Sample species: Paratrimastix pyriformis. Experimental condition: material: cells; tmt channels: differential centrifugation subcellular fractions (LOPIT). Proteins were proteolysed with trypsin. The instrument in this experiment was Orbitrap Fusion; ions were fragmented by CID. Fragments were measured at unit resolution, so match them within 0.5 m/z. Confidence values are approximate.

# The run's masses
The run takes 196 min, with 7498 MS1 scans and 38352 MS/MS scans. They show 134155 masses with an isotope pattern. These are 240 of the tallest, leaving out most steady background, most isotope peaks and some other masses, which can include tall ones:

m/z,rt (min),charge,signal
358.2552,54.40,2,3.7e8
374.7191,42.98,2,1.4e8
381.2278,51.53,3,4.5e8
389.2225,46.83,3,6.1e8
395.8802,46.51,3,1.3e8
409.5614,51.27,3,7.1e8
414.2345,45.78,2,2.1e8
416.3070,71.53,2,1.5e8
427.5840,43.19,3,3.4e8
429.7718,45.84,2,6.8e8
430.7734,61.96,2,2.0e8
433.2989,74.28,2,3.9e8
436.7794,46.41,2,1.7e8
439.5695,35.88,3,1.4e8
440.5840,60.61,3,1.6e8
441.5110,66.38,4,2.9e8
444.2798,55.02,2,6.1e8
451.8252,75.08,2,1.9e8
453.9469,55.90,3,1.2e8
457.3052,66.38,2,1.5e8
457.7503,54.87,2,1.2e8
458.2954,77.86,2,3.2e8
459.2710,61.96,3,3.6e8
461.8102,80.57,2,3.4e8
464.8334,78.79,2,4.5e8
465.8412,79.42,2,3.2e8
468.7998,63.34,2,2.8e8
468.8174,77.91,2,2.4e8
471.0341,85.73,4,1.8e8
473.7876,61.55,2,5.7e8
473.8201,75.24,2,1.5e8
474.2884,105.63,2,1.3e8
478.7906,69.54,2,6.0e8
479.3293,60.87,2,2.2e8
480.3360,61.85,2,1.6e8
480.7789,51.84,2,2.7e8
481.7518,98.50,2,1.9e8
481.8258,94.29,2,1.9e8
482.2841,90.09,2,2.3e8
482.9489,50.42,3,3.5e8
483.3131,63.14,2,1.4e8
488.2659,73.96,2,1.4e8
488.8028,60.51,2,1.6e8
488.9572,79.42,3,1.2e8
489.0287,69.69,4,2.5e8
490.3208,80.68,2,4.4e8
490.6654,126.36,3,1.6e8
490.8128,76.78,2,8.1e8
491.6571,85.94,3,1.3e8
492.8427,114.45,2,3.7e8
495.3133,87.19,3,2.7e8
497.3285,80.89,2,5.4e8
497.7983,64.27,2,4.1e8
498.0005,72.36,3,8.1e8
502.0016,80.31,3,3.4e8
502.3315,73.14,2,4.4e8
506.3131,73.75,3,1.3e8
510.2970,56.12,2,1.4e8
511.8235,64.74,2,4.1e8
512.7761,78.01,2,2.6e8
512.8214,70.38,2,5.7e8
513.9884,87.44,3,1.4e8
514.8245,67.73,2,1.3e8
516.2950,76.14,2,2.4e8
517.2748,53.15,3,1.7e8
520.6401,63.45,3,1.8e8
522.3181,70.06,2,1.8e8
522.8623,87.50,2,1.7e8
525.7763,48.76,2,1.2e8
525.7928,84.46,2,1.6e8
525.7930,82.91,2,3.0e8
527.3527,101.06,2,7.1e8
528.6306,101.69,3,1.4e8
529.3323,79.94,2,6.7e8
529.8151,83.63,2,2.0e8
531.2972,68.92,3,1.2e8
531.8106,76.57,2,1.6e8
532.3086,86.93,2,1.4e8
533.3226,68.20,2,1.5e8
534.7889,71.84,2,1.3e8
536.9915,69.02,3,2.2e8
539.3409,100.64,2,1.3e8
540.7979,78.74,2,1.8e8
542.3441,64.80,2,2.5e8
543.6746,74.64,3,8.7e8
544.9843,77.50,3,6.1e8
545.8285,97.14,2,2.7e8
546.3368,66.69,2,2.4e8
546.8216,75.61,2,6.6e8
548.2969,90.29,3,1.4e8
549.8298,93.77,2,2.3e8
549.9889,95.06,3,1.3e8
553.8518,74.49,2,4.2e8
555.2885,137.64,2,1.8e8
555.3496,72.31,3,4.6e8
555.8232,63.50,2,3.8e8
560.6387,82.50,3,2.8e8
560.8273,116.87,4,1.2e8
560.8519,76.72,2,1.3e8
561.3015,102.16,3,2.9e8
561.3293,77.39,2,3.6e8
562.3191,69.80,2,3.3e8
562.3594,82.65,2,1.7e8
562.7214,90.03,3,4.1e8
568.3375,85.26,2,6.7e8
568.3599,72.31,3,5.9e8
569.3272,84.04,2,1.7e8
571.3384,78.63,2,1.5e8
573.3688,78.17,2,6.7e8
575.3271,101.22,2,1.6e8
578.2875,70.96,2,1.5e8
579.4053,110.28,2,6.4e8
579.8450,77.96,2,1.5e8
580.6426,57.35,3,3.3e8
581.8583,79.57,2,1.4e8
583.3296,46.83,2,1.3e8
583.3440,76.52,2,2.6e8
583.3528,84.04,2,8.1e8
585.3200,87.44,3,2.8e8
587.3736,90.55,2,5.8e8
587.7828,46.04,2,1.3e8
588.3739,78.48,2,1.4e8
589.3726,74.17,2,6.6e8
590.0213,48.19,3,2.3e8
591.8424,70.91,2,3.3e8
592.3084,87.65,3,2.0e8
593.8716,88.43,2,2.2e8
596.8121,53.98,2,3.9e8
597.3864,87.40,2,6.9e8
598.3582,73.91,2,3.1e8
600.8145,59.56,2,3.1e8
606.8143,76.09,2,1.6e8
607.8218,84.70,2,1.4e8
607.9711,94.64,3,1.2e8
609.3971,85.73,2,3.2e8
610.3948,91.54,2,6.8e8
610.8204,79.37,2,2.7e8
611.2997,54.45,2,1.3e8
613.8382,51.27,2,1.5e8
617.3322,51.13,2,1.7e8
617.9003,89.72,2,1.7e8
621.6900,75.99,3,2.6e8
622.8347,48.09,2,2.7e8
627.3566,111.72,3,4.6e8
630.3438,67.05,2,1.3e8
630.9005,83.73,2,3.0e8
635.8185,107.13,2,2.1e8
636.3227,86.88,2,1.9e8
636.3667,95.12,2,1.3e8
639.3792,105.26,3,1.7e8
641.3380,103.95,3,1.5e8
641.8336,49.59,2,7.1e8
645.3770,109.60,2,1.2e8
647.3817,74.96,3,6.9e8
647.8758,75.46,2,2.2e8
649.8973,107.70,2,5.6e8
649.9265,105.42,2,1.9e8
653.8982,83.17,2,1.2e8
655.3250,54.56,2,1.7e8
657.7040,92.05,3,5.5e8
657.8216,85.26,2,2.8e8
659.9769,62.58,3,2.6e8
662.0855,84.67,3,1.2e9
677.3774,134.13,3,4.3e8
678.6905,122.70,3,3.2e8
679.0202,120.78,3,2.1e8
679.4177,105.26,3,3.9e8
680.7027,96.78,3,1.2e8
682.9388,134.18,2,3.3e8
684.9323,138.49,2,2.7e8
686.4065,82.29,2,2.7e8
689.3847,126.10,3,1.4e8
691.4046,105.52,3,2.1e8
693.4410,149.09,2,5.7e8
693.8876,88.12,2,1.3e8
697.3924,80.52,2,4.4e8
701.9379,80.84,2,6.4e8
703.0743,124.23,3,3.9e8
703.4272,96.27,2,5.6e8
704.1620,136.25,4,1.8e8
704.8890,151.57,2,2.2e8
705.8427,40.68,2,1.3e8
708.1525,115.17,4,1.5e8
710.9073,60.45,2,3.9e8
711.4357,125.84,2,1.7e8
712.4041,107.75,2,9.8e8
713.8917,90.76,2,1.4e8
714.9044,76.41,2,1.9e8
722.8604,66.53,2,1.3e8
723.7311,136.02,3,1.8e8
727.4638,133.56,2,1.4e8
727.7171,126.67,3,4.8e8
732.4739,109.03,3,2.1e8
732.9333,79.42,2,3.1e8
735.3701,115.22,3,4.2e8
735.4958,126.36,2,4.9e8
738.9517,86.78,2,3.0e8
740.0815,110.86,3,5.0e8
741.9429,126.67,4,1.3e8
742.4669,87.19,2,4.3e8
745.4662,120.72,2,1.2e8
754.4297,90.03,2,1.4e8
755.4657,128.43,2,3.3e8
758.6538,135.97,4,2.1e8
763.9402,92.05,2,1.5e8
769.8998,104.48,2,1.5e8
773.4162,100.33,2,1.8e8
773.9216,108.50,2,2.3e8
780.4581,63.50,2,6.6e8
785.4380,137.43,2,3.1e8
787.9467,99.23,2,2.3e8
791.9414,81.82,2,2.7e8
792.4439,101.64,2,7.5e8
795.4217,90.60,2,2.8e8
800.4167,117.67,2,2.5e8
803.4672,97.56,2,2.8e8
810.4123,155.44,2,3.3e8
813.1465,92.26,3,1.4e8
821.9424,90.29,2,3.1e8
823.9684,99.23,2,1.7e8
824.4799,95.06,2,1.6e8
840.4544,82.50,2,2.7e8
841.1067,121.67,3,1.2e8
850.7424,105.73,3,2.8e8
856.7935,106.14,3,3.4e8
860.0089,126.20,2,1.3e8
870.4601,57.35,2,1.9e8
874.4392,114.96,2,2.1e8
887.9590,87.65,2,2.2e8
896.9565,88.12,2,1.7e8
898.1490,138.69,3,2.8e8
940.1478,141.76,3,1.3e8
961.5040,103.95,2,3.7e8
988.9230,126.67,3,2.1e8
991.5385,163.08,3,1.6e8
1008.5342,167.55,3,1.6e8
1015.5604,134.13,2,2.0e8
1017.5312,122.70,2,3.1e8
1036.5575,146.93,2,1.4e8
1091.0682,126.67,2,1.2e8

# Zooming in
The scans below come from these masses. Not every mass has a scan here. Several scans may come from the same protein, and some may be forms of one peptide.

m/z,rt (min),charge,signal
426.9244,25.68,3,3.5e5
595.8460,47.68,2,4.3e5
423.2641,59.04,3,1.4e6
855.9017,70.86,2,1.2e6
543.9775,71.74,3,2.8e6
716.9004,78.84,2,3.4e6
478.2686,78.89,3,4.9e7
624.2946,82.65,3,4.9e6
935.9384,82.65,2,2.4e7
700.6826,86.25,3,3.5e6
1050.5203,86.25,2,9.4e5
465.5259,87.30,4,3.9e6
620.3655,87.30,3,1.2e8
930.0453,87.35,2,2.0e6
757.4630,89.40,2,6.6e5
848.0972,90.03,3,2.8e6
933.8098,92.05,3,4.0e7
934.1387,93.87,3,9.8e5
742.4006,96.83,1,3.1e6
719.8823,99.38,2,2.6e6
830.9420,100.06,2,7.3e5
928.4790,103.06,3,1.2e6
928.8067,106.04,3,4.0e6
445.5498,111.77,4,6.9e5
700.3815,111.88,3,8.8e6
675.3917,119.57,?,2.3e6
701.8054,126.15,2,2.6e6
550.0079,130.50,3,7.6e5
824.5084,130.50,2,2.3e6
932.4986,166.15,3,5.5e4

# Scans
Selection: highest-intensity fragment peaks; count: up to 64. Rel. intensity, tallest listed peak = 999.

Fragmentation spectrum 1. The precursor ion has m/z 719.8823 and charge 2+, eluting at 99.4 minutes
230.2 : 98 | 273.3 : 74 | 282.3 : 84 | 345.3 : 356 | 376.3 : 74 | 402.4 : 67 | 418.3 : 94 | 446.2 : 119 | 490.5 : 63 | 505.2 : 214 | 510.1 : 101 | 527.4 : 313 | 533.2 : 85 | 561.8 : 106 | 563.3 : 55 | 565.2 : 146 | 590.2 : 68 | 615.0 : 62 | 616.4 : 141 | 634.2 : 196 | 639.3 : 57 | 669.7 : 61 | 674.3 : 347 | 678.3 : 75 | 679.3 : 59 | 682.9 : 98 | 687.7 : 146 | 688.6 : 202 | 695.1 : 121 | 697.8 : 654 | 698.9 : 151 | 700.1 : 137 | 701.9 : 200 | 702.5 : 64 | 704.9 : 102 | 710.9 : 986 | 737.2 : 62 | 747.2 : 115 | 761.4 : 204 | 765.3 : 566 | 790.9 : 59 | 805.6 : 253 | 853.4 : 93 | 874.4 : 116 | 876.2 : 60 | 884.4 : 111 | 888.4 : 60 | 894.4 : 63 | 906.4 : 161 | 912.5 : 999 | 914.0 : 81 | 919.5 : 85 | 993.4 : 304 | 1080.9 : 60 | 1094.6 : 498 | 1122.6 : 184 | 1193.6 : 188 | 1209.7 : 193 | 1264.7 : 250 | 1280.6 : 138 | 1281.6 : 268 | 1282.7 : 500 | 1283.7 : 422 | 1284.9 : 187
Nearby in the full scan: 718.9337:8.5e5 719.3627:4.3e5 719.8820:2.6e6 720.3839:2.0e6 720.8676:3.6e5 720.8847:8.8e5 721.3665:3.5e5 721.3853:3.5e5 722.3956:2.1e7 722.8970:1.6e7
Call: [TMT6plex]-DTSTMFPIAAR (99%)
From: MYND-type domain-containing protein (PAPYR_369, A0ABQ8UVK3)
Interpreted peaks:
- 527.4: y(5)
- 674.3: y(6)
- 805.6: y(7)
- 906.4: y(8)
- 993.4: y(9)
- 1094.6: y(10)
- 345.3: b(1)
- 446.2: b(2)
- 533.2: b(3)
- 634.2: b(4)
- 765.3: b(5)
- 912.5: b(6)
- 1122.6: b(8)
- 1193.6: b(9)
- 1264.7: b(10)
- 888.4: y(8)-H2O
- 616.4: b(4)-H2O
- 894.4: b(6)-H2O
- 418.3: a(2)
- 505.2: a(3)
- 710.9: p-H2O²⁺

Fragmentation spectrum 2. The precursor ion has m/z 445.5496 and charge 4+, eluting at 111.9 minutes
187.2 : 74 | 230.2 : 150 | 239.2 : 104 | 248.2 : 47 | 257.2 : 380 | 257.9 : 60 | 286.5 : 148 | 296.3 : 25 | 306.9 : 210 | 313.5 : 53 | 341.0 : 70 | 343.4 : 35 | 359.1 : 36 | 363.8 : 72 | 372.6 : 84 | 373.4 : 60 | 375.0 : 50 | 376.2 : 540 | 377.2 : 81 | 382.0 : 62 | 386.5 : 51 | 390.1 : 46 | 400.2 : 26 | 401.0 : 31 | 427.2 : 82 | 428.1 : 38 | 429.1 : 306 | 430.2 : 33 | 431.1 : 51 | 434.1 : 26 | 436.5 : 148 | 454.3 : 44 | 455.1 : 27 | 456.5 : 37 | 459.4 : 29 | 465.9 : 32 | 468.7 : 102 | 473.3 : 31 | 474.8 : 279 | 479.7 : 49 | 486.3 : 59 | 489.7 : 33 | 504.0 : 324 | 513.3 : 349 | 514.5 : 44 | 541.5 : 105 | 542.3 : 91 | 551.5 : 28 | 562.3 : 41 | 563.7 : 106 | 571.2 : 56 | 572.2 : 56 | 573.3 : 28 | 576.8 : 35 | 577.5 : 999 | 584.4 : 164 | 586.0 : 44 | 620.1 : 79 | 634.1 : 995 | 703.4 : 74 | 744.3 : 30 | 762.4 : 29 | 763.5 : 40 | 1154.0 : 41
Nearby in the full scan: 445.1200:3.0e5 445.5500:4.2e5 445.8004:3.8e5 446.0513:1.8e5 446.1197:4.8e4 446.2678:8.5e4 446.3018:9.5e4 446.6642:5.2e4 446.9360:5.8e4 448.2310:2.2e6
Call: [TMT6plex]-LLRPVVVFLHK[TMT6plex] (99%)
From: MYND-type domain-containing protein (PAPYR_369, A0ABQ8UVK3)
Interpreted peaks:
- 376.2: y(1)
- 513.3: y(2)
- 257.2: y(2)²⁺
- 486.3: y(6)²⁺
- 343.4: b(1)
- 456.5: b(2)
- 306.9: b(3)²⁺
- 454.3: b(6)²⁺
- 504.0: b(7)²⁺
- 1154.0: b(8)
- 577.5: b(8)²⁺
- 634.1: b(9)²⁺
- 468.7: b(10)³⁺
- 584.4: y(8)²⁺ or a(3)
- 377.2: y(1) M+1
- 514.5: y(2) M+1

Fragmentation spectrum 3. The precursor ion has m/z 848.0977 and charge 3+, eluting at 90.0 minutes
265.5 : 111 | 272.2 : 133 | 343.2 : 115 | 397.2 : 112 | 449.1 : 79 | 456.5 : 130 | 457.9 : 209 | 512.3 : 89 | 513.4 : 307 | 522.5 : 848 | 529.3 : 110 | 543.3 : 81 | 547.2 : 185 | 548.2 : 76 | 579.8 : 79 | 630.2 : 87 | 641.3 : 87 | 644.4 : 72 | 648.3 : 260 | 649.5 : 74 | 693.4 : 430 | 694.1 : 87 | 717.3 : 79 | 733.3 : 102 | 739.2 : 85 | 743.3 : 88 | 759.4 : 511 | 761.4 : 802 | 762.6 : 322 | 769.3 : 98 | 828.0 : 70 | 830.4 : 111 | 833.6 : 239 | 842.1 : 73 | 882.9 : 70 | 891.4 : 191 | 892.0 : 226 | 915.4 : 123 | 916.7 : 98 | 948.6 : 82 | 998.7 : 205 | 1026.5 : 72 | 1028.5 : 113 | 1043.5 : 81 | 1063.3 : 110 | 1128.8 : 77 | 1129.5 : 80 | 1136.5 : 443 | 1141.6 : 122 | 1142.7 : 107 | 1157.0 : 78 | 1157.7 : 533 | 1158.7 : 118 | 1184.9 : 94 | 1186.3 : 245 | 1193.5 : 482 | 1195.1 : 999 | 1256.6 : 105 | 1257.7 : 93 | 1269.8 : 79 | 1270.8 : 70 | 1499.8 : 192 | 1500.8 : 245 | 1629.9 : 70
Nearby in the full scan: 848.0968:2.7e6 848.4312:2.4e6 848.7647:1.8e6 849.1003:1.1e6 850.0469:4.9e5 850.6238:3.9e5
Call: [TMT6plex]-GMETLPGLEVQDEQQETRPR (99%)
From: 40S ribosomal protein S17-B (PAPYR_7054, A0ABQ8UDV4)
Interpreted peaks:
- 272.2: y(2)
- 529.3: y(4)
- 265.5: y(4)²⁺
- 457.9: y(7)²⁺
- 1043.5: y(8)
- 522.5: y(8)²⁺
- 579.8: y(9)²⁺
- 543.3: y(13)³⁺
- 891.4: y(15)²⁺
- 1063.3: y(18)²⁺
- 1128.8: y(19)²⁺
- 547.2: b(3)
- 648.3: b(4)
- 761.4: b(5)
- 915.4: b(7)
- 1028.5: b(8)
- 1157.7: b(9)
- 1256.6: b(10)
- 1499.8: b(12)
- 1136.5: b(18)²⁺
- 1184.9: b(19)²⁺
- 512.3: y(4)-NH3
- 641.3: y(5)-NH3
- 769.3: y(6)-NH3
- 1026.5: y(8)-NH3
- 1141.6: y(9)-NH3
- 743.3: b(5)-H2O
- 998.7: y(17)²⁺ or b(16)-H2O²⁺
- 842.1: p-H2O³⁺
- 548.2: b(3) M+1
- 1142.7: y(9)-NH3 M+1
- 1158.7: b(9) M+1
- 1257.7: b(10) M+1

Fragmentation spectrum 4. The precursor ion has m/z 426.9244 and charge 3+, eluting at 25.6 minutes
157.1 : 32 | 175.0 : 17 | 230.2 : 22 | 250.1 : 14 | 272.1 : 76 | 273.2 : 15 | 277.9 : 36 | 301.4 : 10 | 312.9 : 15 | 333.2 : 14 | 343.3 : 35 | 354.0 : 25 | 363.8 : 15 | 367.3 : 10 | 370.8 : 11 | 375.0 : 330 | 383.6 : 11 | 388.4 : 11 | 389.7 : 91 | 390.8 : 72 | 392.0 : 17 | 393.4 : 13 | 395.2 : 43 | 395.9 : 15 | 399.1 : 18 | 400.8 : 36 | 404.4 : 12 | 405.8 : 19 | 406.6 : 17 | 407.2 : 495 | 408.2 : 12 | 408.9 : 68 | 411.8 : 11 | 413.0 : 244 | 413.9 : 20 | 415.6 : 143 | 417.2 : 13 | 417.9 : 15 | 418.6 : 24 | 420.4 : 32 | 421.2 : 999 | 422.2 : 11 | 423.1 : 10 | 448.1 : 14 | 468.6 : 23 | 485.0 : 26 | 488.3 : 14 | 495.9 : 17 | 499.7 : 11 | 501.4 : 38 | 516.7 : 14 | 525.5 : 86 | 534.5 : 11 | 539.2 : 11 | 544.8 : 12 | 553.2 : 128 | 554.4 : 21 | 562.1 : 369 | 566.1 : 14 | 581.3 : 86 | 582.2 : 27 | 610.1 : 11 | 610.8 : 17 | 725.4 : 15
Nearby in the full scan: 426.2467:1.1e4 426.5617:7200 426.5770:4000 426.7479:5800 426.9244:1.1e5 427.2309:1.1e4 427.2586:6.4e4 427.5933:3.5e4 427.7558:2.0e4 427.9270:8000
Call: no reliable match

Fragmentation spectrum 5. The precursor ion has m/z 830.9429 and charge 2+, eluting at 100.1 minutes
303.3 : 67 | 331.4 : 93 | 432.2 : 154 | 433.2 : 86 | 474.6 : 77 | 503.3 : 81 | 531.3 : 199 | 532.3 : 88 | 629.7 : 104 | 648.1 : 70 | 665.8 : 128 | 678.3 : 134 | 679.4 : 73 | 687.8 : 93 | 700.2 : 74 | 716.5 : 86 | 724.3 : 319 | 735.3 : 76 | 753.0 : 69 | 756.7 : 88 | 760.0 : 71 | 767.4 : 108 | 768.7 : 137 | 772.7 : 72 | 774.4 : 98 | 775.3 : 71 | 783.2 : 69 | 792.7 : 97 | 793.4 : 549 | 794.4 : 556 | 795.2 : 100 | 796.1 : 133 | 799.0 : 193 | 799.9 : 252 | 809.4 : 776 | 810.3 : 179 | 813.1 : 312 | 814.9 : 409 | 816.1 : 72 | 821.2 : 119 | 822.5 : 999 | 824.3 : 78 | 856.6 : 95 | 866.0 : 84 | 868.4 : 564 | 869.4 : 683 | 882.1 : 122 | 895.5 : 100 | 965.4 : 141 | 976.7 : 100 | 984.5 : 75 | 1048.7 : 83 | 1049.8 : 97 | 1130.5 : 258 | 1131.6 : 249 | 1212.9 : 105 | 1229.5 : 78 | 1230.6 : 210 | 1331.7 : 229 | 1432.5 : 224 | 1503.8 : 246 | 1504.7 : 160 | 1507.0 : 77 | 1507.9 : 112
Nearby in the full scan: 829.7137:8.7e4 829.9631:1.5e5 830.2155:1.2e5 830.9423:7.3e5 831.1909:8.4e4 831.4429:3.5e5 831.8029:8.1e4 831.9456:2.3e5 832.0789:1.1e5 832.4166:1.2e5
Call: [TMT6plex]-TTVFDTATYTVGR (99%)
From: Transmembrane CLPTM1 family protein (PAPYR_3652, A0ABQ8UM54)
Interpreted peaks:
- 767.4: y(7)
- 868.4: y(8)
- 1130.5: y(10)
- 665.8: y(12)²⁺
- 531.3: b(3)
- 678.3: b(4)
- 793.4: b(5)
- 965.4: b(7)
- 303.3: a(1)
- 503.3: a(3)
- 432.2: y(4) or b(2)
- 532.3: b(3) M+1

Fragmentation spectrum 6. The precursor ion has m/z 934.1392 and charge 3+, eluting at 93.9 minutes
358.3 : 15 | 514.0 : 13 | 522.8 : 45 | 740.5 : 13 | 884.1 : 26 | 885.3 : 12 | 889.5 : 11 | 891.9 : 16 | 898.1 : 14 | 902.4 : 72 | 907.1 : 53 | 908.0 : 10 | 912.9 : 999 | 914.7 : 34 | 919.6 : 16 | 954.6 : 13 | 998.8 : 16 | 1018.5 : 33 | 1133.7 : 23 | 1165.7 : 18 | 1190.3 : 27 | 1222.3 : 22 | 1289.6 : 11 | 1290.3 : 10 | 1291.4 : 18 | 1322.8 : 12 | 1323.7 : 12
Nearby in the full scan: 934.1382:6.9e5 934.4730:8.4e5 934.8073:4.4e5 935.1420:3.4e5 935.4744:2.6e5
Call: [TMT6plex]-QLGM[Oxidation]ETLPGLEVQDEQQ[Deamidated]ETRPR (25%); else [TMT6plex]-QLGM[Oxidation]ETLPGLEVQDEQ[Deamidated]QETRPR (25%); else [TMT6plex]-QLGM[Oxidation]ETLPGLEVQ[Deamidated]DEQQETRPR (5%); else other (45%)
From: 40S ribosomal protein S17-B (PAPYR_7054, A0ABQ8UDV4), if the peptide is right
Interpreted peaks (top candidate):
- 522.8: y(8)²⁺
- 1222.3: y(21)²⁺
- 1018.5: b(7)

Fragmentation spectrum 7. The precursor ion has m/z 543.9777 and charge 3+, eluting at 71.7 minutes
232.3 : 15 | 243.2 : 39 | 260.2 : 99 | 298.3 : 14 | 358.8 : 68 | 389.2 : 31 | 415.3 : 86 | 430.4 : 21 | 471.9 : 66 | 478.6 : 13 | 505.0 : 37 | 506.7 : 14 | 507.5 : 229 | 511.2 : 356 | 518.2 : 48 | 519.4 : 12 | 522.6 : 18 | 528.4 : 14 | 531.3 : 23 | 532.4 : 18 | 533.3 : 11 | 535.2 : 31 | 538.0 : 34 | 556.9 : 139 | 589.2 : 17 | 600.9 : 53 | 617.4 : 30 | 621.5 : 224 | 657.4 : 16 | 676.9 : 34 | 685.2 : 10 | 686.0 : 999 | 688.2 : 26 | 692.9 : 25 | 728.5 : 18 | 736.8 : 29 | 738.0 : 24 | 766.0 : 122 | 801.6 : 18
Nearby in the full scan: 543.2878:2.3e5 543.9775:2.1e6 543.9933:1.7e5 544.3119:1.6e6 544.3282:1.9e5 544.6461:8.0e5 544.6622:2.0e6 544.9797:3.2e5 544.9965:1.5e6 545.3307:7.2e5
Call: VC[Carbamidomethyl]EEVAIIPSK[TMT6plex]R (99%)
From: 40S ribosomal protein S17-B (PAPYR_7054, A0ABQ8UDV4)
Interpreted peaks:
- 358.8: y(4)²⁺
- 415.3: y(5)²⁺
- 471.9: y(6)²⁺
- 507.5: y(7)²⁺
- 556.9: y(8)²⁺
- 621.5: y(9)²⁺
- 686.0: y(10)²⁺
- 766.0: y(11)²⁺
- 511.2: y(11)³⁺
- 260.2: b(2)
- 389.2: b(3)
- 518.2: b(4)
- 617.4: b(5)
- 688.2: b(6)
- 676.9: y(10)-H2O²⁺

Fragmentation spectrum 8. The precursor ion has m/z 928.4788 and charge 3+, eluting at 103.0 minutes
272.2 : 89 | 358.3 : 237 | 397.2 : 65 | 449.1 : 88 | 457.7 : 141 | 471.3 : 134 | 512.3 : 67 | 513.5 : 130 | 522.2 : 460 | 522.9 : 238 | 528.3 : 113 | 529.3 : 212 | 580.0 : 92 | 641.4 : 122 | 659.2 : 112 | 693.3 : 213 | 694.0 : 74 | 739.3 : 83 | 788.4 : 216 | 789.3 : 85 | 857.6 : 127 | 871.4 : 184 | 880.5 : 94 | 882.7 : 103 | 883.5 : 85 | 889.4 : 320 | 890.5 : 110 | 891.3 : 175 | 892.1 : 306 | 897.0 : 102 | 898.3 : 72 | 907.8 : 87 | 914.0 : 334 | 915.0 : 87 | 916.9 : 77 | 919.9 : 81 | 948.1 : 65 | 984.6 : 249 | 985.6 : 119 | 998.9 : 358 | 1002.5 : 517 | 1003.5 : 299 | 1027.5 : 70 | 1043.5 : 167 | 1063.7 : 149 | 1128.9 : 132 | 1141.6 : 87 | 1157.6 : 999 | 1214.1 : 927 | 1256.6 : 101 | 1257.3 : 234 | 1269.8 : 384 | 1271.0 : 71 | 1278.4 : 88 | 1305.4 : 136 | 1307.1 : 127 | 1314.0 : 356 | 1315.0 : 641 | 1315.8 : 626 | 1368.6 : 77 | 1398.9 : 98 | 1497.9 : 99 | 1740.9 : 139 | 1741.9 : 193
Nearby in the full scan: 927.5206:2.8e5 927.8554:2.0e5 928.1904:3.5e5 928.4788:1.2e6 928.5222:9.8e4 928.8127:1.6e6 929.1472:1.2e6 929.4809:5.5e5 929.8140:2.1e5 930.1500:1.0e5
Relative to scan 3, this peptide measures about 241.14 Da heavier. Shared peaks include scan 3's y(2), y(4), y(7)²⁺, y(8), y(8)²⁺, y(9)²⁺, y(15)²⁺ and y(19)²⁺. Shifted by that mass: that scan's b(3) to 788.4 (b(5) here), b(4) to 889.4 (b(6) here), b(5) to 1002.5 (b(7) here), b(8) to 1269.8 (b(10) here), b(10) to 1497.9 (b(12) here).
Call: [TMT6plex]-QLGMETLPGLEVQDEQQETRPR (99%)
From: 40S ribosomal protein S17-B (PAPYR_7054, A0ABQ8UDV4)
Interpreted peaks:
- 272.2: y(2)
- 529.3: y(4)
- 457.7: y(7)²⁺
- 1043.5: y(8)
- 522.2: y(8)²⁺
- 580.0: y(9)²⁺
- 693.3: y(11)²⁺
- 891.3: y(15)²⁺
- 948.1: y(16)²⁺
- 998.9: y(17)²⁺
- 1128.9: y(19)²⁺
- 358.3: b(1)
- 471.3: b(2)
- 528.3: b(3)
- 659.2: b(4)
- 788.4: b(5)
- 889.4: b(6)
- 1002.5: b(7)
- 1269.8: b(10)
- 1497.9: b(12)
- 1740.9: b(14)
- 1063.7: b(17)²⁺
- 1256.6: b(20)²⁺
- 1305.4: b(21)²⁺
- 512.3: y(4)-NH3
- 1141.6: y(9)-NH3
- 1368.6: y(11)-NH3
- 882.7: y(15)-H2O²⁺
- 641.4: b(4)-H2O
- 984.6: b(7)-H2O
- 871.4: b(6)-H2O or b(14)²⁺
- 789.3: b(5) M+1
- 890.5: b(6) M+1
- 985.6: b(7)-H2O M+1
- 1003.5: b(7) M+1
- 1271.0: b(10) M+1

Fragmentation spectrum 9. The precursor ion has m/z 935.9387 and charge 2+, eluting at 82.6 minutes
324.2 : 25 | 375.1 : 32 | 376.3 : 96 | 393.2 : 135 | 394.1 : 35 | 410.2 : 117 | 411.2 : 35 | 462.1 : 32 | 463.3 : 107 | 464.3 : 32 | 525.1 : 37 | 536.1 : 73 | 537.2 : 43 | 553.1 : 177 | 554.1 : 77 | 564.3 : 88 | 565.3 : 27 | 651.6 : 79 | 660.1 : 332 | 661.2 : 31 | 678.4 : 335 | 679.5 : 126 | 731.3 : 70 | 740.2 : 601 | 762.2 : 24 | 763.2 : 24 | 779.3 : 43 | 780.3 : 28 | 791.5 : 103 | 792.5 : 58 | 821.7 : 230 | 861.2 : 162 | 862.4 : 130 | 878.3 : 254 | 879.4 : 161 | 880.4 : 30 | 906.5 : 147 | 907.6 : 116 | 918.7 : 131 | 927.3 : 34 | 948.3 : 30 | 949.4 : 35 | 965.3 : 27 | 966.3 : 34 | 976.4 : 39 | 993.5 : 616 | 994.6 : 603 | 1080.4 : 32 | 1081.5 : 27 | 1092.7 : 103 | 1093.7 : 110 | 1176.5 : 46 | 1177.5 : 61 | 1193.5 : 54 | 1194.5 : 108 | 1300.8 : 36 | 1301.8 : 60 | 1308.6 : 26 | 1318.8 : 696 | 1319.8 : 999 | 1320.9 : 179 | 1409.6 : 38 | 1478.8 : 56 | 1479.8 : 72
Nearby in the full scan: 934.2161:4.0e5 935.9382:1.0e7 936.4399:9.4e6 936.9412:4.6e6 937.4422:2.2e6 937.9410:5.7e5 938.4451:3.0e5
Call: DNYC[Carbamidomethyl]PEVSDINTSK[TMT6plex] (99%)
From: 40S ribosomal protein S17-B (PAPYR_7054, A0ABQ8UDV4)
Interpreted peaks:
- 376.3: y(1)
- 463.3: y(2)
- 564.3: y(3)
- 678.4: y(4)
- 791.5: y(5)
- 906.5: y(6)
- 993.5: y(7)
- 1092.7: y(8)
- 1318.8: y(10)
- 660.1: y(10)²⁺
- 1478.8: y(11)
- 740.2: y(11)²⁺
- 821.7: y(12)²⁺
- 393.2: b(3)
- 553.1: b(4)
- 779.3: b(6)
- 878.3: b(7)
- 965.3: b(8)
- 1080.4: b(9)
- 1193.5: b(10)
- 976.4: y(7)-NH3
- 1300.8: y(10)-H2O
- 375.1: b(3)-H2O
- 536.1: b(4)-NH3
- 762.2: b(6)-NH3
- 861.2: b(7)-NH3
- 948.3: b(8)-NH3
- 1176.5: b(10)-NH3
- 525.1: a(4)
- 394.1: b(3) M+1
- 464.3: y(2) M+1
- 554.1: b(4) M+1
- 565.3: y(3) M+1
- 679.5: y(4) M+1
- 780.3: b(6) M+1
- 792.5: y(5) M+1
- 879.4: b(7) M+1
- 1081.5: b(9) M+1

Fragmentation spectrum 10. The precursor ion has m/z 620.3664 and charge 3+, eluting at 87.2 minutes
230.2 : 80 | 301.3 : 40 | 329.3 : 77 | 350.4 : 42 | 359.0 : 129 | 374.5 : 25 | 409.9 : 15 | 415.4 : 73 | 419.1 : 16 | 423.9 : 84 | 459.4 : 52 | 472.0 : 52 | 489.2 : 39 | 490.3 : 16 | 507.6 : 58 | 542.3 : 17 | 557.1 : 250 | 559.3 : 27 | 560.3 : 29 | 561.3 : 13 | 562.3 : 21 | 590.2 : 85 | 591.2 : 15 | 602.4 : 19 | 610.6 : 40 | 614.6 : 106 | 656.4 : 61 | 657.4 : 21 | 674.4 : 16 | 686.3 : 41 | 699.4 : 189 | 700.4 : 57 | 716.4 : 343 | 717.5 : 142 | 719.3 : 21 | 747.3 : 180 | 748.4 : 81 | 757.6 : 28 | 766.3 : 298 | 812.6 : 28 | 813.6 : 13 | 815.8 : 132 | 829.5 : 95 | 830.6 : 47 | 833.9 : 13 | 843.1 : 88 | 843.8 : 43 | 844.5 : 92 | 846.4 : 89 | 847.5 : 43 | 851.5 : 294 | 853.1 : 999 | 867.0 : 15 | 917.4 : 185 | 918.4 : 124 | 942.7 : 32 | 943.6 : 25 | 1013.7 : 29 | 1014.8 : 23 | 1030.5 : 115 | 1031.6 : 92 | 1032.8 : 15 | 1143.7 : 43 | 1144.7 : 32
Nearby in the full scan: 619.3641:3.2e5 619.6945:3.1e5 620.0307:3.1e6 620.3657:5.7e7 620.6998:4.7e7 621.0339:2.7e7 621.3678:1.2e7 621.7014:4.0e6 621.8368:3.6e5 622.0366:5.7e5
Relative to scan 7, this peptide measures about 229.17 Da heavier. Recurring here: that scan's y(4)²⁺, y(5)²⁺, y(6)²⁺, y(7)²⁺, y(8)²⁺ and y(11)²⁺. Moved by the same mass: scan 7's b(2) to 489.2, b(4) to 747.3, b(5) to 846.4, b(6) to 917.4.
Call: [TMT6plex]-VC[Carbamidomethyl]EEVAIIPSK[TMT6plex]R (99%)
From: 40S ribosomal protein S17-B (PAPYR_7054, A0ABQ8UDV4)
Interpreted peaks:
- 716.4: y(4)
- 359.0: y(4)²⁺
- 829.5: y(5)
- 415.4: y(5)²⁺
- 942.7: y(6)
- 472.0: y(6)²⁺
- 1013.7: y(7)
- 507.6: y(7)²⁺
- 557.1: y(8)²⁺
- 766.3: y(11)²⁺
- 329.3: b(1)
- 489.2: b(2)
- 747.3: b(4)
- 846.4: b(5)
- 423.9: b(5)²⁺
- 917.4: b(6)
- 459.4: b(6)²⁺
- 1030.5: b(7)
- 1143.7: b(8)
- 843.1: b(11)²⁺
- 699.4: y(4)-NH3
- 812.6: y(5)-NH3
- 590.2: a(3)
- 614.6: p-H2O³⁺
- 490.3: b(2) M+1
- 700.4: y(4)-NH3 M+1
- 717.5: y(4) M+1
- 748.4: b(4) M+1
- 813.6: y(5)-NH3 M+1
- 830.6: y(5) M+1
- 847.5: b(5) M+1
- 918.4: b(6) M+1
- 943.6: y(6) M+1
- 1014.8: y(7) M+1
- 1031.6: b(7) M+1
- 1144.7: b(8) M+1

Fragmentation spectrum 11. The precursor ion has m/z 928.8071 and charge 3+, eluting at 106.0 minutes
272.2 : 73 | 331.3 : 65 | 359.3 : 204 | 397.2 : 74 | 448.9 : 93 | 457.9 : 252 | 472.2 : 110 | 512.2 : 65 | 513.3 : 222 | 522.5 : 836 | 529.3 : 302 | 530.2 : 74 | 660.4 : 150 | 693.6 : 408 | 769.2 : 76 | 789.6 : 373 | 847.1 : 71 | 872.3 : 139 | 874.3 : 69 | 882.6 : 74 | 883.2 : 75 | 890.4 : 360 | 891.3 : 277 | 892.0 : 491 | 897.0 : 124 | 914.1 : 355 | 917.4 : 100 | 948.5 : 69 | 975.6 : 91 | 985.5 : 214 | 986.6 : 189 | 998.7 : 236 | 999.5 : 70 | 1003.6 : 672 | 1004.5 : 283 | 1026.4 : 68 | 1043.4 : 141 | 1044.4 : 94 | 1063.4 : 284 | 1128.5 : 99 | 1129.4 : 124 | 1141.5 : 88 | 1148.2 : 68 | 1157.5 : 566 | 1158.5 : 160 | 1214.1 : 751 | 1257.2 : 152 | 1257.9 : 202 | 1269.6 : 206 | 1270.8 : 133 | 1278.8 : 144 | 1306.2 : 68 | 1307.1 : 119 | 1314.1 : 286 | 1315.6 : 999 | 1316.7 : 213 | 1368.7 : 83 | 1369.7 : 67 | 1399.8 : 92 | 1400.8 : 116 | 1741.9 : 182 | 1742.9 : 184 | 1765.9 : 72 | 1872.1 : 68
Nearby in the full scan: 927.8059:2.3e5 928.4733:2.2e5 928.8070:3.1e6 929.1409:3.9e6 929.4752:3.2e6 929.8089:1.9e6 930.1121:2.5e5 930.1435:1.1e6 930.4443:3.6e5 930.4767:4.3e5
Against scan 8, the neutral mass is about 0.98 Da heavier. Shared peaks include that scan's y(2), y(7)²⁺, y(8), y(8)²⁺, y(11)²⁺ and y(17)²⁺.
Call: [TMT6plex]-Q[Deamidated]LGMETLPGLEVQDEQQETRPR (98%)
From: 40S ribosomal protein S17-B (PAPYR_7054, A0ABQ8UDV4)
Interpreted peaks:
- 272.2: y(2)
- 457.9: y(7)²⁺
- 1043.4: y(8)
- 522.5: y(8)²⁺
- 693.6: y(11)²⁺
- 998.7: y(17)²⁺
- 1063.4: y(18)²⁺
- 359.3: b(1)
- 472.2: b(2)
- 660.4: b(4)
- 789.6: b(5)
- 890.4: b(6)
- 1003.6: b(7)
- 1399.8: b(11)
- 1741.9: b(14)
- 1257.2: b(20)²⁺
- 1026.4: y(8)-NH3
- 1141.5: y(9)-NH3
- 1269.6: y(10)-NH3
- 1368.7: y(11)-NH3
- 882.6: y(15)-H2O²⁺
- 1148.2: y(20)-H2O²⁺
- 872.3: b(6)-H2O
- 985.5: b(7)-H2O
- 331.3: a(1)
- 975.6: a(7)
- 529.3: y(4) or b(3)
- 1128.5: y(19)²⁺ or b(18)²⁺
- 1157.5: y(20)²⁺ or b(9)
- 1004.5: b(7) M+1
- 1044.4: y(8) M+1
- 1369.7: y(11)-NH3 M+1
- 1742.9: b(14) M+1

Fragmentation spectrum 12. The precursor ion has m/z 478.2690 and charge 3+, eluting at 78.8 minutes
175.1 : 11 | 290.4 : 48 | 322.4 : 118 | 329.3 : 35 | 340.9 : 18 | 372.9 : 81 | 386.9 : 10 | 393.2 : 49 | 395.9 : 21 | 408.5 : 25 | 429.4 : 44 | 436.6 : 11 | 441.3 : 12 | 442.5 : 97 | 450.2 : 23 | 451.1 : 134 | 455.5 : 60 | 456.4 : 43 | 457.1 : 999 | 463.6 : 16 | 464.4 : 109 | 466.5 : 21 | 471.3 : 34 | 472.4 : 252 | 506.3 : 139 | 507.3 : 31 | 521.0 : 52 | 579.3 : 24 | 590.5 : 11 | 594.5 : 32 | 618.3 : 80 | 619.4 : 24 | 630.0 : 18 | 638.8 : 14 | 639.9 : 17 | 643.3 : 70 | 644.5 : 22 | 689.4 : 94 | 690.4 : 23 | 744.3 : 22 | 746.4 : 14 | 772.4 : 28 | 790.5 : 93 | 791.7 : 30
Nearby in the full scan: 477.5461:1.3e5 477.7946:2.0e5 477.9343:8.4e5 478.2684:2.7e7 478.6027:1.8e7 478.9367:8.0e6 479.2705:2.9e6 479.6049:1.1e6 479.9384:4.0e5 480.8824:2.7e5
Call: [TMT6plex]-IAGFATHLM[Oxidation]AR (99%)
From: 40S ribosomal protein S17-B (PAPYR_7054, A0ABQ8UDV4)
Interpreted peaks:
- 175.1: y(1)
- 393.2: y(3)
- 506.3: y(4)
- 643.3: y(5)
- 322.4: y(5)²⁺
- 744.3: y(6)
- 372.9: y(6)²⁺
- 471.3: b(3)
- 618.3: b(4)
- 689.4: b(5)
- 790.5: b(6)
- 395.9: b(6)²⁺
- 464.4: b(7)²⁺
- 521.0: b(8)²⁺
- 594.5: b(9)²⁺
- 472.4: p-H2O³⁺
- 507.3: y(4) M+1
- 619.4: b(4) M+1
- 644.5: y(5) M+1
- 690.4: b(5) M+1

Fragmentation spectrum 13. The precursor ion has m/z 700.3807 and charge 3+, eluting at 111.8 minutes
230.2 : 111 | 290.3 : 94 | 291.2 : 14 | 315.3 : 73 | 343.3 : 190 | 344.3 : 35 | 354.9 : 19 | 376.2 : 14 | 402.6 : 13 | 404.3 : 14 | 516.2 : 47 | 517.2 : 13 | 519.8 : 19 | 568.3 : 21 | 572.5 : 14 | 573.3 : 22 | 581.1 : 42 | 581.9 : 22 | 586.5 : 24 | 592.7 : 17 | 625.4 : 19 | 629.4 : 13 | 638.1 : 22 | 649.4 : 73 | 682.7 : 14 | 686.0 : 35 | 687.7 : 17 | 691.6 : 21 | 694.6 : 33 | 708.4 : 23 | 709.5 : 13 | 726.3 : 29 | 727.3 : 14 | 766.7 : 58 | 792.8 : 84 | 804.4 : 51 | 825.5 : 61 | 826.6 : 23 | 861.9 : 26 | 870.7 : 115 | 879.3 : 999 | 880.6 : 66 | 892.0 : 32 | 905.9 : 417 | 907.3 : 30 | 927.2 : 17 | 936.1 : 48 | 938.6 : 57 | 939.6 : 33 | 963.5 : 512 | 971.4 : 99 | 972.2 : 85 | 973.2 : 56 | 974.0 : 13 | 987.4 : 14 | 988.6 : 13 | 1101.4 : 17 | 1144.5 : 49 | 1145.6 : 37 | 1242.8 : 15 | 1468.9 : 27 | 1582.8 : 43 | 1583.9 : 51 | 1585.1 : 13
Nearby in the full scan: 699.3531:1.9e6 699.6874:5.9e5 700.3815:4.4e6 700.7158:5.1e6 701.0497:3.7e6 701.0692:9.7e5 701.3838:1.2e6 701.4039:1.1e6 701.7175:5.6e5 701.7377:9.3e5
Call: [TMT6plex]-LPQGTVLPNMFRPEDR (99%)
From: Transmembrane CLPTM1 family protein (PAPYR_3652, A0ABQ8UM54)
Interpreted peaks:
- 290.3: y(2)
- 516.2: y(4)
- 581.1: y(9)²⁺
- 638.1: y(10)²⁺
- 879.3: y(15)²⁺
- 343.3: b(1)
- 568.3: b(3)
- 625.4: b(4)
- 726.3: b(5)
- 825.5: b(6)
- 938.6: b(7)
- 1583.9: b(12)
- 792.8: b(12)²⁺
- 905.9: b(14)²⁺
- 1144.5: y(9)-NH3
- 870.7: y(15)-NH3²⁺
- 708.4: b(5)-H2O
- 315.3: a(1)
- 694.6: p-H2O³⁺
- 517.2: y(4) M+1
- 709.5: b(5)-H2O M+1
- 727.3: b(5) M+1
- 826.6: b(6) M+1
- 939.6: b(7) M+1
- 1145.6: y(9)-NH3 M+1

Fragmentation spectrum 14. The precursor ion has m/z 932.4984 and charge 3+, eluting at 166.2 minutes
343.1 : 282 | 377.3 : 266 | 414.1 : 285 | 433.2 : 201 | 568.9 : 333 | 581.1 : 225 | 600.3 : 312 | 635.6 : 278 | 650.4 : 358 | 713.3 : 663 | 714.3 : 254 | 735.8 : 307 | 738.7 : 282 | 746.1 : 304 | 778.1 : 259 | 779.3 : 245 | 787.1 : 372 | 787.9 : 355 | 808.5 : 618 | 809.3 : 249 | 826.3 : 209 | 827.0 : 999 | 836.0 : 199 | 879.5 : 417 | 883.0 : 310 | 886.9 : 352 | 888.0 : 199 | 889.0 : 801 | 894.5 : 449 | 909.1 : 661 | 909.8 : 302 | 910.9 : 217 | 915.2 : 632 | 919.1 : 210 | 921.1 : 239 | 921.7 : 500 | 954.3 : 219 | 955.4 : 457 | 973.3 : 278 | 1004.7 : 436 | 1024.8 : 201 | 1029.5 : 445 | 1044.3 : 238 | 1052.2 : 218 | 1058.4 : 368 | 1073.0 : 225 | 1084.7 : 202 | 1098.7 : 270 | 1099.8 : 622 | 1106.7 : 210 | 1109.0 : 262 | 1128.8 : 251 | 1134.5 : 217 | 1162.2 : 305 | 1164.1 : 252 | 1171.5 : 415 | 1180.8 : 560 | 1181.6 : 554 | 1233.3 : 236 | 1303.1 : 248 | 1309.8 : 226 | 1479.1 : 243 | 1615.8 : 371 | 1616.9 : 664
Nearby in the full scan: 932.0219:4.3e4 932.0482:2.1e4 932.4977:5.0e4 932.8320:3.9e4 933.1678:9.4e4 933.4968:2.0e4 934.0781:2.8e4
Call: [TMT6plex]-TPGDLLQLLPLC[Carbamidomethyl]HEAGLGPEHWL (99%)
From: MYND-type domain-containing protein (PAPYR_369, A0ABQ8UVK3)
Interpreted peaks:
- 1615.8: y(14)
- 808.5: y(14)²⁺
- 921.7: y(16)²⁺
- 1098.7: y(19)²⁺
- 1233.3: y(22)²⁺
- 600.3: b(4)
- 713.3: b(5)
- 826.3: b(6)
- 1180.8: b(9)
- 909.1: b(14)²⁺
- 973.3: b(16)²⁺
- 1029.5: b(17)²⁺
- 1058.4: b(18)²⁺
- 1106.7: b(19)²⁺
- 1171.5: b(20)²⁺
- 827.0: b(21)³⁺
- 889.0: b(22)³⁺
- 714.3: b(5) M+1

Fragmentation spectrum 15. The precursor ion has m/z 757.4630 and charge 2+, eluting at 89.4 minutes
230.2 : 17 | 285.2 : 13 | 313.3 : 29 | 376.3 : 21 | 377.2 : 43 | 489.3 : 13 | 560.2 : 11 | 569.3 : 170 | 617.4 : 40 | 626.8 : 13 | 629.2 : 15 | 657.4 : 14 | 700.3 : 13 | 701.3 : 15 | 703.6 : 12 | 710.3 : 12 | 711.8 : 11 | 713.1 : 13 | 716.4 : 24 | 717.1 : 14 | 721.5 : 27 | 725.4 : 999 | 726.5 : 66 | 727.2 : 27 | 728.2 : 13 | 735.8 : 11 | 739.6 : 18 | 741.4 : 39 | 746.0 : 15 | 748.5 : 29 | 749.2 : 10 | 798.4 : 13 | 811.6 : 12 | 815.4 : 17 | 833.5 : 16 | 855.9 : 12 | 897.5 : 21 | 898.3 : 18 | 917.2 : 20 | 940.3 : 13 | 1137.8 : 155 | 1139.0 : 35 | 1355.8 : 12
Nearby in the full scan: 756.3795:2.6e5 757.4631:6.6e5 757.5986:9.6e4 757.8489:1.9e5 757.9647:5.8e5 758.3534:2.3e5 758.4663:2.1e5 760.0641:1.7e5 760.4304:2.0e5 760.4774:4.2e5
Call: [TMT6plex]-M[Oxidation]PPQVVGALK[TMT6plex] (99%)
From: Transmembrane CLPTM1 family protein (PAPYR_3652, A0ABQ8UM54)
Interpreted peaks:
- 376.3: y(1)
- 617.4: y(4)
- 716.4: y(5)
- 1137.8: y(9)
- 569.3: y(9)²⁺
- 377.2: b(1)
- 897.5: b(6)
- 748.5: p-H2O²⁺

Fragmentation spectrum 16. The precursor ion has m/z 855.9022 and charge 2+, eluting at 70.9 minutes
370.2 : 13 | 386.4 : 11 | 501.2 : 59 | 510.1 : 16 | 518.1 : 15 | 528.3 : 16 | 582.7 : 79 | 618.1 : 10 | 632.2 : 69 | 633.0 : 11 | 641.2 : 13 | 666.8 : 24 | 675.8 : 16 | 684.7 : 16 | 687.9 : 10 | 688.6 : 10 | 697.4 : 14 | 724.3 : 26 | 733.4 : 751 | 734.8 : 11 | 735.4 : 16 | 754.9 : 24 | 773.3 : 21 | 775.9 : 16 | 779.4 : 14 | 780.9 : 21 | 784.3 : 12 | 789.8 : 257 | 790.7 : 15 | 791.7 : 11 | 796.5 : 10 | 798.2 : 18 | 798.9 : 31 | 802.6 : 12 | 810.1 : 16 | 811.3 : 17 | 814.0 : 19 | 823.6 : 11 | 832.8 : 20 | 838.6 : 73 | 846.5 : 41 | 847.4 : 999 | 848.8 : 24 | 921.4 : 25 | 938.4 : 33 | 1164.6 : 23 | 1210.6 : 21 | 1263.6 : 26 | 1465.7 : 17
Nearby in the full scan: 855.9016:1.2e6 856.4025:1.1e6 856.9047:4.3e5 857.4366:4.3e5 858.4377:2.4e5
Call: [TMT6plex]-RDNYC[Carbamidomethyl]PEVSDIN (99%)
From: 40S ribosomal protein S17-B (PAPYR_7054, A0ABQ8UDV4)
Interpreted peaks:
- 773.3: y(7)
- 1210.6: y(10)
- 501.2: b(2)
- 938.4: b(5)
- 1164.6: b(7)
- 582.7: b(7)²⁺
- 1263.6: b(8)
- 733.4: b(10)²⁺
- 789.8: b(11)²⁺
- 921.4: b(5)-NH3
- 847.4: p-H2O²⁺

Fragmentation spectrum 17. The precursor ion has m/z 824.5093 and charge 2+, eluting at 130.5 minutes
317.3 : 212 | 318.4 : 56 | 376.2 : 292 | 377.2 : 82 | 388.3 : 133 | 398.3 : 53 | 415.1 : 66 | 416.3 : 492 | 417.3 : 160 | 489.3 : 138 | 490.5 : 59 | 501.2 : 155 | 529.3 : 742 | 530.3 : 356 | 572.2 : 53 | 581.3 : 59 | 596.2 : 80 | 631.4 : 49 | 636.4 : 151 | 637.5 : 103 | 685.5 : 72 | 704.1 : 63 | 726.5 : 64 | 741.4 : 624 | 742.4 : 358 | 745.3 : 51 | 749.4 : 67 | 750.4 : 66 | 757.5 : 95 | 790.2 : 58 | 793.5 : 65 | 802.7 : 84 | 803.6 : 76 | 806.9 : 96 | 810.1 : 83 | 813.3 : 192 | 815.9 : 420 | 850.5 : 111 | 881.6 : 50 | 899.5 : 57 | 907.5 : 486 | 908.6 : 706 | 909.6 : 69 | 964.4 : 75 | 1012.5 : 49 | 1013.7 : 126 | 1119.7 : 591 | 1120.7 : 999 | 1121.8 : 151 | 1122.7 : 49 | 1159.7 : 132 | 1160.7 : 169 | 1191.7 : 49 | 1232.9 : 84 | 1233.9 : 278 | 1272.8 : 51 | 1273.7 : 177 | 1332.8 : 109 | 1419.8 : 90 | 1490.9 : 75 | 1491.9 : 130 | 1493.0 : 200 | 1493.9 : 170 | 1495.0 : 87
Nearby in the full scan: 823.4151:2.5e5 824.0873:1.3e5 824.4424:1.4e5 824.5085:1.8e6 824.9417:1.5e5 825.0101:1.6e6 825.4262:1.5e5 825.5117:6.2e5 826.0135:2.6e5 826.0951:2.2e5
Call: [TMT6plex]-SVLPDGTLFIK[TMT6plex] (99%)
From: MYND-type domain-containing protein (PAPYR_369, A0ABQ8UVK3)
Interpreted peaks:
- 376.2: y(1)
- 489.3: y(2)
- 636.4: y(3)
- 749.4: y(4)
- 850.5: y(5)
- 907.5: y(6)
- 1119.7: y(8)
- 1232.9: y(9)
- 317.3: b(1)
- 416.3: b(2)
- 529.3: b(3)
- 741.4: b(5)
- 899.5: b(7)
- 1012.5: b(8)
- 1159.7: b(9)
- 1272.8: b(10)
- 398.3: b(2)-H2O
- 881.6: b(7)-H2O
- 388.3: a(2)
- 501.2: a(3)
- 815.9: p-H2O²⁺
- 377.2: y(1) M+1
- 417.3: b(2) M+1
- 490.5: y(2) M+1
- 742.4: b(5) M+1

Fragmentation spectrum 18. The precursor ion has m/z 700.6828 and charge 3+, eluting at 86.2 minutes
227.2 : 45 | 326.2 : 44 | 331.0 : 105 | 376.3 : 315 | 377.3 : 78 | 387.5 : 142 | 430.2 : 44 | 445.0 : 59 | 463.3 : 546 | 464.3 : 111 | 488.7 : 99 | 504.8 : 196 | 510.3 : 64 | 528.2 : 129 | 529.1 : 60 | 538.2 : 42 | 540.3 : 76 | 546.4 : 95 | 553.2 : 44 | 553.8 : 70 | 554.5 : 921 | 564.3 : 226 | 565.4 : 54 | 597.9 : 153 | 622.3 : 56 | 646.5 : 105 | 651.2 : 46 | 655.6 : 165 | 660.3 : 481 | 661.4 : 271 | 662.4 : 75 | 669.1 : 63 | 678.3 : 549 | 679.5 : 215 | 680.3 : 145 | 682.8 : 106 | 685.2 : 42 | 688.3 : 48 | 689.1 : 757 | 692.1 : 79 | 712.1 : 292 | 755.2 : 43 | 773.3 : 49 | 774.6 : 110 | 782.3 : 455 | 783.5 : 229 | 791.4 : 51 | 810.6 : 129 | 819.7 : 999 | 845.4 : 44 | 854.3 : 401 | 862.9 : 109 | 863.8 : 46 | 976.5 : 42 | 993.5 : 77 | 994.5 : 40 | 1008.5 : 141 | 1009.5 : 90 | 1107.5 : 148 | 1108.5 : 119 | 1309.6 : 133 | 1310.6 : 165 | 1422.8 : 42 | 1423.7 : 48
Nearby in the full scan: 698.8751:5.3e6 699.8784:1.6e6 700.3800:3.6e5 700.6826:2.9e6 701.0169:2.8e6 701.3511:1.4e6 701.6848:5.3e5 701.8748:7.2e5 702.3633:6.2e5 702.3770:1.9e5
Compared with scan 9, this peptide measures about 229.16 Da heavier. Recurring here: that scan's y(1), y(2), y(3), y(4), y(5), y(7) and y(10)²⁺. Moved by the same mass: scan 9's b(3) to 622.3, b(4) to 782.3, b(6) to 1008.5, b(7) to 1107.5, b(9) to 1309.6.
Call: [TMT6plex]-DNYC[Carbamidomethyl]PEVSDINTSK[TMT6plex] (99%)
From: 40S ribosomal protein S17-B (PAPYR_7054, A0ABQ8UDV4)
Interpreted peaks:
- 376.3: y(1)
- 463.3: y(2)
- 564.3: y(3)
- 678.3: y(4)
- 791.4: y(5)
- 993.5: y(7)
- 660.3: y(10)²⁺
- 622.3: b(3)
- 782.3: b(4)
- 1008.5: b(6)
- 504.8: b(6)²⁺
- 1107.5: b(7)
- 554.5: b(7)²⁺
- 597.9: b(8)²⁺
- 1309.6: b(9)
- 655.6: b(9)²⁺
- 1422.8: b(10)
- 712.1: b(10)²⁺
- 819.7: b(12)²⁺
- 862.9: b(13)²⁺
- 774.6: y(5)-NH3
- 646.5: b(9)-H2O²⁺
- 810.6: b(12)-H2O²⁺
- 377.3: y(1) M+1
- 464.3: y(2) M+1
- 565.4: y(3) M+1
- 679.5: y(4) M+1
- 783.5: b(4) M+1
- 994.5: y(7) M+1
- 1009.5: b(6) M+1
- 1108.5: b(7) M+1

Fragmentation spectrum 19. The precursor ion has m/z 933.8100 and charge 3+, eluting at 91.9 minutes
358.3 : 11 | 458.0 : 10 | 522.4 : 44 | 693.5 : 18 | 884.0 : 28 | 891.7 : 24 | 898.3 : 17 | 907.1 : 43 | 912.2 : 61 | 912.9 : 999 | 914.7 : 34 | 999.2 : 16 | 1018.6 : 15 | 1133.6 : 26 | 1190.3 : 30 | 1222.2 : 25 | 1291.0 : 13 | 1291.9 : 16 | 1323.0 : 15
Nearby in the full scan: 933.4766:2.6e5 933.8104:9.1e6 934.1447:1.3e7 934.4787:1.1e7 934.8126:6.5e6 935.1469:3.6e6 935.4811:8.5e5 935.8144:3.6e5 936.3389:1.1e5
Compared with scan 8, the neutral mass is about 15.99 Da heavier. Recurring here: that scan's b(1), y(8)²⁺ and y(15)²⁺. Moved by the same mass: scan 8's b(7) to 1018.6.
Call: [TMT6plex]-QLGM[Oxidation]ETLPGLEVQDEQQETRPR (60%); else other (40%)
From: 40S ribosomal protein S17-B (PAPYR_7054, A0ABQ8UDV4), if the peptide is right
Interpreted peaks:
- 914.7: y(7)
- 522.4: y(8)²⁺
- 891.7: y(15)²⁺
- 358.3: b(1)
- 1018.6: b(7)

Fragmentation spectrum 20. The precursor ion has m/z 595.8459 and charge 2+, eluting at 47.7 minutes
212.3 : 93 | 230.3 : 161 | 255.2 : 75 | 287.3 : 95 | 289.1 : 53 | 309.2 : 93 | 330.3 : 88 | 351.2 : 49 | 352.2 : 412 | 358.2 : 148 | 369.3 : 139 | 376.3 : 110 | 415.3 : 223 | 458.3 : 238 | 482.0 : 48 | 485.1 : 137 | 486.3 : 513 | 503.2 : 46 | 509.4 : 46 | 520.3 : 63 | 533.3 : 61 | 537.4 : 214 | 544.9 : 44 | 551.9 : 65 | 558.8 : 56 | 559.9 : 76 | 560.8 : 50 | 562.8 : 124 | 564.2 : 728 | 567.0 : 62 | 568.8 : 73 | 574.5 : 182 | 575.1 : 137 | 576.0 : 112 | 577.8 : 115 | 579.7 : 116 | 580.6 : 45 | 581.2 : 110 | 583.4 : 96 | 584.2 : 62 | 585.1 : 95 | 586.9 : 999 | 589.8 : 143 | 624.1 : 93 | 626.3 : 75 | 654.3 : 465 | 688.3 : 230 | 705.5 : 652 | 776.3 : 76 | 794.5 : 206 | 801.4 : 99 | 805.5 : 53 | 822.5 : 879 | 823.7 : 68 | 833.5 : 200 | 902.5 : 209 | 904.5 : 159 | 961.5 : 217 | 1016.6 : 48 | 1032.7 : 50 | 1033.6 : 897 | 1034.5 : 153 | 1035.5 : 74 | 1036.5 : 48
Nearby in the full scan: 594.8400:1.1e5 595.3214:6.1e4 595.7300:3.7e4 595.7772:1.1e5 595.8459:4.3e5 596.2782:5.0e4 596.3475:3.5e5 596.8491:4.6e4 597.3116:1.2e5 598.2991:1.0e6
Call: [TMT6plex]-GAGAPAPAPPR (99%)
From: Uncharacterized protein (PAPYR_1240, A0ABQ8USG1)
Interpreted peaks:
- 369.3: y(3)
- 537.4: y(5)
- 705.5: y(7)
- 833.5: y(9)
- 904.5: y(10)
- 287.3: b(1)
- 358.2: b(2)
- 415.3: b(3)
- 486.3: b(4)
- 583.4: b(5)
- 654.3: b(6)
- 822.5: b(8)
- 1016.6: b(10)
- 255.2: y(2)-NH3
- 351.2: y(3)-H2O
- 520.3: y(5)-NH3
- 805.5: b(8)-NH3
- 330.3: a(2)
- 458.3: a(4)
- 794.5: a(8)
- 586.9: p-H2O²⁺

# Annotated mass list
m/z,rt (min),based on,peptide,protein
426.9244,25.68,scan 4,no label,-
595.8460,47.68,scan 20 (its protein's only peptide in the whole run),[TMT6plex]-GAGAPAPAPPR,Uncharacterized protein (A0ABQ8USG1) (rests on one peptide)
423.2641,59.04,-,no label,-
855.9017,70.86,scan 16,[TMT6plex]-RDNYC[Carbamidomethyl]PEVSDIN,40S ribosomal protein S17-B (A0ABQ8UDV4)
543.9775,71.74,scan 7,VC[Carbamidomethyl]EEVAIIPSK[TMT6plex]R,40S ribosomal protein S17-B (A0ABQ8UDV4)
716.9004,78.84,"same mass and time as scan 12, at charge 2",[TMT6plex]-IAGFATHLM[Oxidation]AR,40S ribosomal protein S17-B (A0ABQ8UDV4)
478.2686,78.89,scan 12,[TMT6plex]-IAGFATHLM[Oxidation]AR,40S ribosomal protein S17-B (A0ABQ8UDV4)
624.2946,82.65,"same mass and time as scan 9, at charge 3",DNYC[Carbamidomethyl]PEVSDINTSK[TMT6plex],40S ribosomal protein S17-B (A0ABQ8UDV4)
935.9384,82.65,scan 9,DNYC[Carbamidomethyl]PEVSDINTSK[TMT6plex],40S ribosomal protein S17-B (A0ABQ8UDV4)
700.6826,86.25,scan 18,[TMT6plex]-DNYC[Carbamidomethyl]PEVSDINTSK[TMT6plex],40S ribosomal protein S17-B (A0ABQ8UDV4)
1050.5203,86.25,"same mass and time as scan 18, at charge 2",[TMT6plex]-DNYC[Carbamidomethyl]PEVSDINTSK[TMT6plex],40S ribosomal protein S17-B (A0ABQ8UDV4)
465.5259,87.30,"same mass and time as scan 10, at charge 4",[TMT6plex]-VC[Carbamidomethyl]EEVAIIPSK[TMT6plex]R,40S ribosomal protein S17-B (A0ABQ8UDV4)
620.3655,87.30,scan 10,[TMT6plex]-VC[Carbamidomethyl]EEVAIIPSK[TMT6plex]R,40S ribosomal protein S17-B (A0ABQ8UDV4)
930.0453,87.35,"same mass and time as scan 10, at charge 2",[TMT6plex]-VC[Carbamidomethyl]EEVAIIPSK[TMT6plex]R,40S ribosomal protein S17-B (A0ABQ8UDV4)
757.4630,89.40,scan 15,[TMT6plex]-M[Oxidation]PPQVVGALK[TMT6plex],Transmembrane CLPTM1 family protein (A0ABQ8UM54)
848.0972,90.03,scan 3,[TMT6plex]-GMETLPGLEVQDEQQETRPR,40S ribosomal protein S17-B (A0ABQ8UDV4)
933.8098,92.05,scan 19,[TMT6plex]-QLGM[Oxidation]ETLPGLEVQDEQQETRPR (uncertain),"40S ribosomal protein S17-B (A0ABQ8UDV4), if the peptide is right"
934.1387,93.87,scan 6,[TMT6plex]-QLGM[Oxidation]ETLPGLEVQDEQQ[Deamidated]ETRPR (only a guess),"40S ribosomal protein S17-B (A0ABQ8UDV4), if the peptide is right"
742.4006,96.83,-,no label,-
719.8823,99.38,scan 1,[TMT6plex]-DTSTMFPIAAR,MYND-type domain-containing protein (A0ABQ8UVK3)
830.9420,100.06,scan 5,[TMT6plex]-TTVFDTATYTVGR,Transmembrane CLPTM1 family protein (A0ABQ8UM54)
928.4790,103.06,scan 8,[TMT6plex]-QLGMETLPGLEVQDEQQETRPR,40S ribosomal protein S17-B (A0ABQ8UDV4)
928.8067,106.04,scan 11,[TMT6plex]-Q[Deamidated]LGMETLPGLEVQDEQQETRPR,40S ribosomal protein S17-B (A0ABQ8UDV4)
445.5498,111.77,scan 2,[TMT6plex]-LLRPVVVFLHK[TMT6plex],MYND-type domain-containing protein (A0ABQ8UVK3)
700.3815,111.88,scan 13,[TMT6plex]-LPQGTVLPNMFRPEDR,Transmembrane CLPTM1 family protein (A0ABQ8UM54)
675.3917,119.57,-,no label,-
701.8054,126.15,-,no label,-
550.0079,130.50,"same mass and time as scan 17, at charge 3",[TMT6plex]-SVLPDGTLFIK[TMT6plex],MYND-type domain-containing protein (A0ABQ8UVK3)
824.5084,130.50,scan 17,[TMT6plex]-SVLPDGTLFIK[TMT6plex],MYND-type domain-containing protein (A0ABQ8UVK3)
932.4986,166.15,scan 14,[TMT6plex]-TPGDLLQLLPLC[Carbamidomethyl]HEAGLGPEHWL,MYND-type domain-containing protein (A0ABQ8UVK3)

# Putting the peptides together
- Scans 1, 2, 14 and 17: 4 peptides of MYND-type domain-containing protein (PAPYR_369, A0ABQ8UVK3). These scans cover residues 133-143, 222-232, 244-254 and 456-478 of its 643 residues.
- Scans 3, 7, 8, 9, 10, 11, 12, 16 and 18: 6 peptides of 40S ribosomal protein S17-B (PAPYR_7054, A0ABQ8UDV4). These scans cover residues 236-247, 252-262, 283-297 and 310-331 of its 353 residues. Scans 6 and 19 may belong here too.
- Scans 5, 13 and 15: 3 peptides of Transmembrane CLPTM1 family protein (PAPYR_3652, A0ABQ8UM54). These scans cover residues 71-86 and 223-245 of its 648 residues.